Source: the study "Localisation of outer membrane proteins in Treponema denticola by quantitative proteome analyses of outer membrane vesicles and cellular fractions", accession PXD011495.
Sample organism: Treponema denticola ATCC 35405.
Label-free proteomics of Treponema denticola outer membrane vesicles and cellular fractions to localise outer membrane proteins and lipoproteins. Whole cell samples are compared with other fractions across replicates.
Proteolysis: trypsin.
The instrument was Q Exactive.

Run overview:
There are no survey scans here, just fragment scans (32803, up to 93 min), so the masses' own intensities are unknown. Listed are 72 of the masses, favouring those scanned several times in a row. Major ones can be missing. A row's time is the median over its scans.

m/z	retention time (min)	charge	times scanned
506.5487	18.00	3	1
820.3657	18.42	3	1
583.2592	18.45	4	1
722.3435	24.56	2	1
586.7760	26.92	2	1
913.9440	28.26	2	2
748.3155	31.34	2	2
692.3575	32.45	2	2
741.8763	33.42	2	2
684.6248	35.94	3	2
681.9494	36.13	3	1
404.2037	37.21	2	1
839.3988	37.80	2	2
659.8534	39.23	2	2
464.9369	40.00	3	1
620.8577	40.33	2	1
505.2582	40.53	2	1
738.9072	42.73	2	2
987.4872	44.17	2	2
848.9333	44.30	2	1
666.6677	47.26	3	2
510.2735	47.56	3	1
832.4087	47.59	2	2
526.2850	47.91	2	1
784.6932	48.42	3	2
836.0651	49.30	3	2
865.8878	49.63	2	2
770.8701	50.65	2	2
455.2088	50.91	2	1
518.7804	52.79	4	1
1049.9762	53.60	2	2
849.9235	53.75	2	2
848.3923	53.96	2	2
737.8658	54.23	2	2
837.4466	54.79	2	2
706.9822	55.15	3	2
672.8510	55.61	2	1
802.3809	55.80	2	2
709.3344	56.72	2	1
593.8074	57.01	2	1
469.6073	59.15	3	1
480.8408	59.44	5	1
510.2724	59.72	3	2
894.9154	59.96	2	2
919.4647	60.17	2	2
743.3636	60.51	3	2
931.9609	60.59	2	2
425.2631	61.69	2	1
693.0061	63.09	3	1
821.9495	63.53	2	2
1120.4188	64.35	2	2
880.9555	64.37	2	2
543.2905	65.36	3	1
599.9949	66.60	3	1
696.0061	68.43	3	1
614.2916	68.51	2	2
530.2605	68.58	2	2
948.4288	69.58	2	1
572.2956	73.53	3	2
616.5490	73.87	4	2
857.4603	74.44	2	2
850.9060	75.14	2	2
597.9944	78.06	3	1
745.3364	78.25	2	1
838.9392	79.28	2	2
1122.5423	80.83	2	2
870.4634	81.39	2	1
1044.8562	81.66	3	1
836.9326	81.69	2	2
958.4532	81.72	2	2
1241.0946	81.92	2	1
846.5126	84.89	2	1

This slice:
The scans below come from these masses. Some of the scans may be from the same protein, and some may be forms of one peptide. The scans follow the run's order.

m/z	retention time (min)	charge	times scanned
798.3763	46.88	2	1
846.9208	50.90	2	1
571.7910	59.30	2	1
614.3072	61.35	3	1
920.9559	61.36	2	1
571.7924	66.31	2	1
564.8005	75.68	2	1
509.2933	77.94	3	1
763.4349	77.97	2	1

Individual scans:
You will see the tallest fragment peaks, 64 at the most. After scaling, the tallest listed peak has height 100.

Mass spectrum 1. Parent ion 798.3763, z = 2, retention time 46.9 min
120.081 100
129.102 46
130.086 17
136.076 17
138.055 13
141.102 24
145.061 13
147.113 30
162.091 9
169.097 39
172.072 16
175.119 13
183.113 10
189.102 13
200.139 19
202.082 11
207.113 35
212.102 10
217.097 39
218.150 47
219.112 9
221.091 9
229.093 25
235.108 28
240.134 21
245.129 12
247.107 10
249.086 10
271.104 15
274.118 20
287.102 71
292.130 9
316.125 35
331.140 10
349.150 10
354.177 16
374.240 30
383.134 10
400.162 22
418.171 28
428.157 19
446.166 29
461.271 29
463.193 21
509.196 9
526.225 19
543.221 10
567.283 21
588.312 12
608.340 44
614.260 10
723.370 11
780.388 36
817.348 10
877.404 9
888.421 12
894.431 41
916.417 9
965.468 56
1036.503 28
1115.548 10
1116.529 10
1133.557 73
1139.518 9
Peaks accounted for: immonium F (120.08), y1-18 (129.10), y1-17 (130.09), internal-PA-28 (141.10), internal-SG (145.06), y1 (147.11), internal-PA (169.10), internal-GN (172.07), y2-18 (200.14), internal-SGG (202.08), a2 (207.11), internal-NP (212.10), b2-18 (217.10), y2 (218.15), internal-GGN (229.09), b2 (235.11), internal-PAA (240.13), b3-18 (274.12), b3 (292.13), internal-SGGN (316.13), b4-18 (331.14), b4 (349.15), internal-NPAA (354.18), y4 (374.24), b5-17 (446.17), y5 (461.27), b5 (463.19), internal-PAANGD (526.23), b6-17 (543.22), y12^2 (567.28), y6 (608.34), b7-17 (614.26), y7 (723.37), y8 (780.39), y9-17 (877.40), y9 (894.43), y10 (965.47), y11 (1036.50), y12-18 (1115.55), y12-17 (1116.53), y12 (1133.56)
Interpretation: FSGGNPAANGDFSGVAK - 0.99
Source protein: TldD/PmbA family protein (TDE_1292, Q73N63)

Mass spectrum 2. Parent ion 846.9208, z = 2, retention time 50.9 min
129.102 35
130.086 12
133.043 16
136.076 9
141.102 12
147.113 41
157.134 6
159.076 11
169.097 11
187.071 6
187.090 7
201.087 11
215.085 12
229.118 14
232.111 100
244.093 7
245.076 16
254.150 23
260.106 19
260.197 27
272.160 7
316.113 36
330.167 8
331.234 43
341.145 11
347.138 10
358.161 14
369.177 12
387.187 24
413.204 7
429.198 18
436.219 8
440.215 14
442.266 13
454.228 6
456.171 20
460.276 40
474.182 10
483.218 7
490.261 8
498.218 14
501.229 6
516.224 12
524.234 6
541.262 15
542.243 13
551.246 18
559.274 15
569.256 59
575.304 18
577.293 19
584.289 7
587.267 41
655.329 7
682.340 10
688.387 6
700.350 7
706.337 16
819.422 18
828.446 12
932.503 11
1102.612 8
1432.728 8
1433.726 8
Peaks accounted for: y1-18 (129.10), y1-17 (130.09), a1 (133.04), y1 (147.11), a2 (232.11), internal-GGE (244.09), b2 (260.11), internal-IES (330.17), b3 (347.14), internal-IESG (387.19), y5 (490.26), y6 (577.29), y7 (706.34), y8 (819.42), y9 (932.50), y11 (1102.61), y15 (1432.73), y15 13C (1433.73)
Interpretation: C[Carbamidomethyl]VSGGEGLIIESGNTAK via the M+1 peak - 0.99
Source protein: TldD/PmbA family protein (TDE_1292, Q73N63)

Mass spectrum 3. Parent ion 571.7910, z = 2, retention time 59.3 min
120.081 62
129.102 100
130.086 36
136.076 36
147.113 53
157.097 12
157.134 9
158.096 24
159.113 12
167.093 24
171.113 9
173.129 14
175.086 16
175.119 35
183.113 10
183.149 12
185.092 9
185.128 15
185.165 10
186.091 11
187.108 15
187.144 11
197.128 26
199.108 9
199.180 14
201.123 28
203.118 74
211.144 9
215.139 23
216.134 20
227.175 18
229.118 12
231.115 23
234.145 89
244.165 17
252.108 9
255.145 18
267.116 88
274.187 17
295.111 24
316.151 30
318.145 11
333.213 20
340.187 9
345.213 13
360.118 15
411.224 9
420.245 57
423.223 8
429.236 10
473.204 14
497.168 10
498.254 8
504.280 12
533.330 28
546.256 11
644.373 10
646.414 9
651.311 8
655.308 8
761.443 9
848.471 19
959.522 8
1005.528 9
Peaks accounted for: immonium F (120.08), y1-18 (129.10), y1-17 (130.09), y1 (147.11), y2-18 (216.13), b2-64 (231.12), y2 (234.15), a2 (267.12), b2 (295.11), internal-SDI (316.15), b3-64 (318.15), y3 (333.21), y4 (420.25), internal-SDII (429.24), b4 (497.17), y5 (533.33), b5-64 (546.26), y6 (646.41), y7 (761.44), y8 (848.47)
Interpretation: M[Oxidation]FSDIISVSK - 0.99
Source protein: TldD/PmbA family protein (TDE_1292, Q73N63)

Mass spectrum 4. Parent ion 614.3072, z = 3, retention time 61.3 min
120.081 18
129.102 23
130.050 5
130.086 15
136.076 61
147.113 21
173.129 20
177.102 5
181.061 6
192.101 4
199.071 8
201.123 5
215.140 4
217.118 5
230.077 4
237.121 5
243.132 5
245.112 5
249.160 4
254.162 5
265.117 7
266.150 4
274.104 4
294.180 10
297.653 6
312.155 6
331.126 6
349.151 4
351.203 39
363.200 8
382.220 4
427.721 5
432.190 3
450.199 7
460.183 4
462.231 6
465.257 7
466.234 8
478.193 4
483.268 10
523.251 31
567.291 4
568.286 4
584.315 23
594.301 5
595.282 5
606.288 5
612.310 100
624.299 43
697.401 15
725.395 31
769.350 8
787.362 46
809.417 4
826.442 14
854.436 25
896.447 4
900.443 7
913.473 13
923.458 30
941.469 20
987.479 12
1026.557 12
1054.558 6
Peaks accounted for: immonium F (120.08), y1-18 (129.10), y1-17 (130.09), immonium Y (136.08), y1 (147.11), internal-SL-28 (173.13), internal-SL (201.12), internal-EL-28 (215.14), internal-GDG (230.08), internal-YT-28 (237.12), internal-EL (243.13), b2 (254.16), internal-YT (265.12), internal-TGD (274.10), y2 (294.18), b6-18^2 (297.65), internal-TGDG (331.13), y3 (351.20), b7^2 (363.20), b4 (382.22), b8^2 (427.72), b9-18^2 (462.23), b5-18 (465.26), y4 (466.23), b5 (483.27), y5 (523.25), a6 (584.32), b6-18 (594.30), b6-17 (595.28), y6-18 (606.29), b6 (612.31), y6 (624.30), a7 (697.40), b7 (725.40), y7-18 (769.35), y7 (787.36), a8 (826.44), b8 (854.44), y8 (900.44), a9 (913.47), b9-18 (923.46), b9 (941.47), y9 (987.48), a10 (1026.56), b10 (1054.56)
Interpretation: RPAGTELESLYTGDGFK - 0.99
Source protein: TldD/PmbA family protein (TDE_1292, Q73N63)

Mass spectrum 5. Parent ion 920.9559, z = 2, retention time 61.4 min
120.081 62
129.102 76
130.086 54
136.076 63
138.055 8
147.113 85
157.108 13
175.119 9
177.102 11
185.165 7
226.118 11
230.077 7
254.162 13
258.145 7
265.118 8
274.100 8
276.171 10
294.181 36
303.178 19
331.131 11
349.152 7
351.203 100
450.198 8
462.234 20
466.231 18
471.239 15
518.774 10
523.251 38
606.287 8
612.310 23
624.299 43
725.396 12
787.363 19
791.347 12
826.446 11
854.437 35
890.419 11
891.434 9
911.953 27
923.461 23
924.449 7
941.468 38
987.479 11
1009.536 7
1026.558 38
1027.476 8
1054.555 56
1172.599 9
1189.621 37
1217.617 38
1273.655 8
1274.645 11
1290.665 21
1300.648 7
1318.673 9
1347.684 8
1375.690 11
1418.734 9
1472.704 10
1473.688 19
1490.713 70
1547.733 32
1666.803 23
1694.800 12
Same neutral mass as scan 4, at another charge and at about the same time. Shared peaks include that scan's y1, y2, y3, y4, y5, y6, y7 and y9.
Peaks accounted for: immonium F (120.08), y1-18 (129.10), y1-17 (130.09), immonium Y (136.08), y1 (147.11), internal-PAG (226.12), internal-GDG (230.08), b2 (254.16), internal-YT (265.12), y2-18 (276.17), y2 (294.18), y3 (351.20), b9-18^2 (462.23), y4 (466.23), b9^2 (471.24), b10-18^2 (518.77), y5 (523.25), y6-18 (606.29), b6 (612.31), y6 (624.30), b7 (725.40), y7 (787.36), a8 (826.45), b8 (854.44), precursor-18^2 (911.95), b9-18 (923.46), b9-17 (924.45), b9 (941.47), y9 (987.48), a10 (1026.56), b10 (1054.56), a11 (1189.62), b11 (1217.62), a12 (1290.67), b12-18 (1300.65), b12 (1318.67), a13 (1347.68), b13 (1375.69), b14-18 (1472.70), b14-17 (1473.69), b14 (1490.71), b15 (1547.73), y16-18 (1666.80), b16 (1694.80)
Interpretation: RPAGTELESLYTGDGFK - 0.99
Source protein: TldD/PmbA family protein (TDE_1292, Q73N63)

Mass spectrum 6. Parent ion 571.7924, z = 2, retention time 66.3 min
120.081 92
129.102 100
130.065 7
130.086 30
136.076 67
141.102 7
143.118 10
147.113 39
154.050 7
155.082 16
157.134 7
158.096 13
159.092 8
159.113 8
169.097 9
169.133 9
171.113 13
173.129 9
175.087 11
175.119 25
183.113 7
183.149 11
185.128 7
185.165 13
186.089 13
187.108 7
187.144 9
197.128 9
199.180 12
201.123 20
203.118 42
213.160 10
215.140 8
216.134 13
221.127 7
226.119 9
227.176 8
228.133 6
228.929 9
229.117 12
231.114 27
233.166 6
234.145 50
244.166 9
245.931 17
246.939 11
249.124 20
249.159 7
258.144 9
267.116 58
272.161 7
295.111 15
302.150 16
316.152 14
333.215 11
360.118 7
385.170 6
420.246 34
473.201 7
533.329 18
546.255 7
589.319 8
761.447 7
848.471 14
Same precursor as scan 3, but 7 min later. Shared peaks include that scan's b2, y1, y2, y3, y4, y5, y7 and y8.
Peaks accounted for: immonium F (120.08), y1-18 (129.10), y1-17 (130.09), y1 (147.11), y2-18 (216.13), b2-64 (231.11), y2 (234.15), a2 (267.12), b2 (295.11), internal-SDI (316.15), y3 (333.22), y4 (420.25), y5 (533.33), b5-64 (546.26), y7 (761.45), y8 (848.47)
Interpretation: M[Oxidation]FSDIISVSK - 0.99
Source protein: TldD/PmbA family protein (TDE_1292, Q73N63)

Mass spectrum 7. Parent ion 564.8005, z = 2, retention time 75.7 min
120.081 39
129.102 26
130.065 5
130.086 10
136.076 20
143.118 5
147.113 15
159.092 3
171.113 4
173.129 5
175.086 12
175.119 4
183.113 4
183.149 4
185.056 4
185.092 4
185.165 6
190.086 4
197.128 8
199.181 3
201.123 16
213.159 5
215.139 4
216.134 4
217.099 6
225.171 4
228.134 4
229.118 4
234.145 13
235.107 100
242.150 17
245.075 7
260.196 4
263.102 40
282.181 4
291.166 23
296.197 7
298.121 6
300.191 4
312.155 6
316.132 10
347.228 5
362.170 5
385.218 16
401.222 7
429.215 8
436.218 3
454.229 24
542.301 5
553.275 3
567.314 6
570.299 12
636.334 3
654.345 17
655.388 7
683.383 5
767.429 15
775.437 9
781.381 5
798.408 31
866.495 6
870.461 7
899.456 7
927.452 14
Peaks accounted for: immonium F (120.08), y1-18 (129.10), y1-17 (130.09), immonium Y (136.08), y1 (147.11), internal-LS-28 (173.13), internal-LS-18 (183.11), internal-VL-28 (185.17), internal-LS (201.12), internal-VL (213.16), y2-18 (216.13), y2 (234.15), a2 (235.11), b2 (263.10), internal-VLS-18 (282.18), y3 (291.17), internal-VLS (300.19), b3 (362.17), y4-18 (436.22), y4 (454.23), y5 (567.31), y6-18 (636.33), y6 (654.35), y7 (767.43), y8 (866.50)
Interpretation: DFVLSLYGSK - 0.99
Source protein: TldD/PmbA family protein (TDE_1292, Q73N63)

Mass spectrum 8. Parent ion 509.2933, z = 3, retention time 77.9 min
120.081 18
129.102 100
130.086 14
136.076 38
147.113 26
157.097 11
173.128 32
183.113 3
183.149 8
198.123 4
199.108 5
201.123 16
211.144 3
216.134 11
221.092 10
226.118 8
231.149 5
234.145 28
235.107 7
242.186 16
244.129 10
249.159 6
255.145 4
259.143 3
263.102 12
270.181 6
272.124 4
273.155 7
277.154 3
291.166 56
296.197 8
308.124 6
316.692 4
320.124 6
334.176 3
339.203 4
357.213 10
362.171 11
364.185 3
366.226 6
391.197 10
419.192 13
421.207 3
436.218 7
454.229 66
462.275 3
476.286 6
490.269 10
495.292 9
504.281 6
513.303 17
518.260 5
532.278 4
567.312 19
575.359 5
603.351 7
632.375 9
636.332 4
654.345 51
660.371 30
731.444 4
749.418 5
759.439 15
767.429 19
Relative to scan 7, this peptide measures about 397.27 Da heavier. Recurring here: scan 7's y1, y2, y3, y4, y5, y6 and y7. Shifted by that mass: scan 7's b2 to 660.37 (b6 here), b3 to 759.44 (b7 here).
Peaks accounted for: immonium F (120.08), a2 (129.10), y1-17 (130.09), immonium Y (136.08), y1 (147.11), b2 (157.10), internal-LS-28 (173.13), internal-LS-18 (183.11), internal-LS (201.12), y2-18 (216.13), internal-YG (221.09), y2 (234.15), internal-DF-28 (235.11), a3 (242.19), internal-KD (244.13), internal-LY-28 (249.16), internal-DF (263.10), b3 (270.18), y3-18 (273.16), internal-LY (277.15), y3 (291.17), internal-YGS (308.12), internal-LYG (334.18), internal-LKD (357.21), internal-DFV (362.17), internal-SLY (364.19), internal-KDF (391.20), internal-SLYG (421.21), y4-18 (436.22), y4 (454.23), internal-KDFV (490.27), b5-18 (495.29), internal-LKDF (504.28), b5 (513.30), y5 (567.31), a6 (632.38), y6-18 (636.33), y6 (654.35), b6 (660.37), a7 (731.44), y7-18 (749.42), b7 (759.44), y7 (767.43)
Interpretation: GVLKDFVLSLYGSK - 0.99
Source protein: TldD/PmbA family protein (TDE_1292, Q73N63)

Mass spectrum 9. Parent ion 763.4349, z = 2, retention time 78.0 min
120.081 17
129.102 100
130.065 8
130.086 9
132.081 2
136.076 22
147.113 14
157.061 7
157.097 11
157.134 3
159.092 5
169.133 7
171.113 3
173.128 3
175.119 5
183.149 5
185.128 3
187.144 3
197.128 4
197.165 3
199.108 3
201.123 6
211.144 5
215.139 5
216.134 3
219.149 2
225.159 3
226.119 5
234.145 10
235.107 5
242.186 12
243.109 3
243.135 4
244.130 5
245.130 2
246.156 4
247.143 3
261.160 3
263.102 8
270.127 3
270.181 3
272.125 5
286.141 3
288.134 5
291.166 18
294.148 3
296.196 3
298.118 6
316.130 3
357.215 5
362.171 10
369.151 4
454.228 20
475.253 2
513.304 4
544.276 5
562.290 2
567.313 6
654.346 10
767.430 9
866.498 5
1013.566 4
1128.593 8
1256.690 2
Same neutral mass as scan 8, at another charge and at about the same time. Recurring here: that scan's b5, y1, y2, y3, y4, y5, y6 and y7.
Peaks accounted for: immonium F (120.08), a2 (129.10), y1-17 (130.09), immonium Y (136.08), y1 (147.11), b2 (157.10), internal-LS-28 (173.13), internal-LS (201.12), y2-18 (216.13), internal-FV-28 (219.15), y2 (234.15), internal-DF-28 (235.11), a3 (242.19), internal-KD (244.13), internal-FV (247.14), internal-DF (263.10), b3 (270.18), y3 (291.17), internal-LKD (357.22), internal-DFV (362.17), y4 (454.23), internal-DFVL (475.25), b5 (513.30), y5 (567.31), y6 (654.35), y7 (767.43), y8 (866.50), y9 (1013.57), y10 (1128.59), y11 (1256.69)
Interpretation: GVLKDFVLSLYGSK - 0.99
Source protein: TldD/PmbA family protein (TDE_1292, Q73N63)

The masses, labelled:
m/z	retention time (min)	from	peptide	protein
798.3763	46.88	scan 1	FSGGNPAANGDFSGVAK	TldD/PmbA family protein (Q73N63)
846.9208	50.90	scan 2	C[Carbamidomethyl]VSGGEGLIIESGNTAK via the M+1 peak	TldD/PmbA family protein (Q73N63)
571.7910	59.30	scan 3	M[Oxidation]FSDIISVSK	TldD/PmbA family protein (Q73N63)
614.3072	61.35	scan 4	RPAGTELESLYTGDGFK	TldD/PmbA family protein (Q73N63)
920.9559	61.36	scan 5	RPAGTELESLYTGDGFK	TldD/PmbA family protein (Q73N63)
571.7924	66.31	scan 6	M[Oxidation]FSDIISVSK	TldD/PmbA family protein (Q73N63)
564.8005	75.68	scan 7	DFVLSLYGSK	TldD/PmbA family protein (Q73N63)
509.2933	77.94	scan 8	GVLKDFVLSLYGSK	TldD/PmbA family protein (Q73N63)
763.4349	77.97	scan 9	GVLKDFVLSLYGSK	TldD/PmbA family protein (Q73N63)

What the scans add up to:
- Scans 1, 2, 3, 4, 5, 6, 7, 8 and 9: 6 peptides of TldD/PmbA family protein (TDE_1292, Q73N63). These scans cover residues 283-299, 309-322, 329-345, 361-377 and 403-412 of its 435 residues.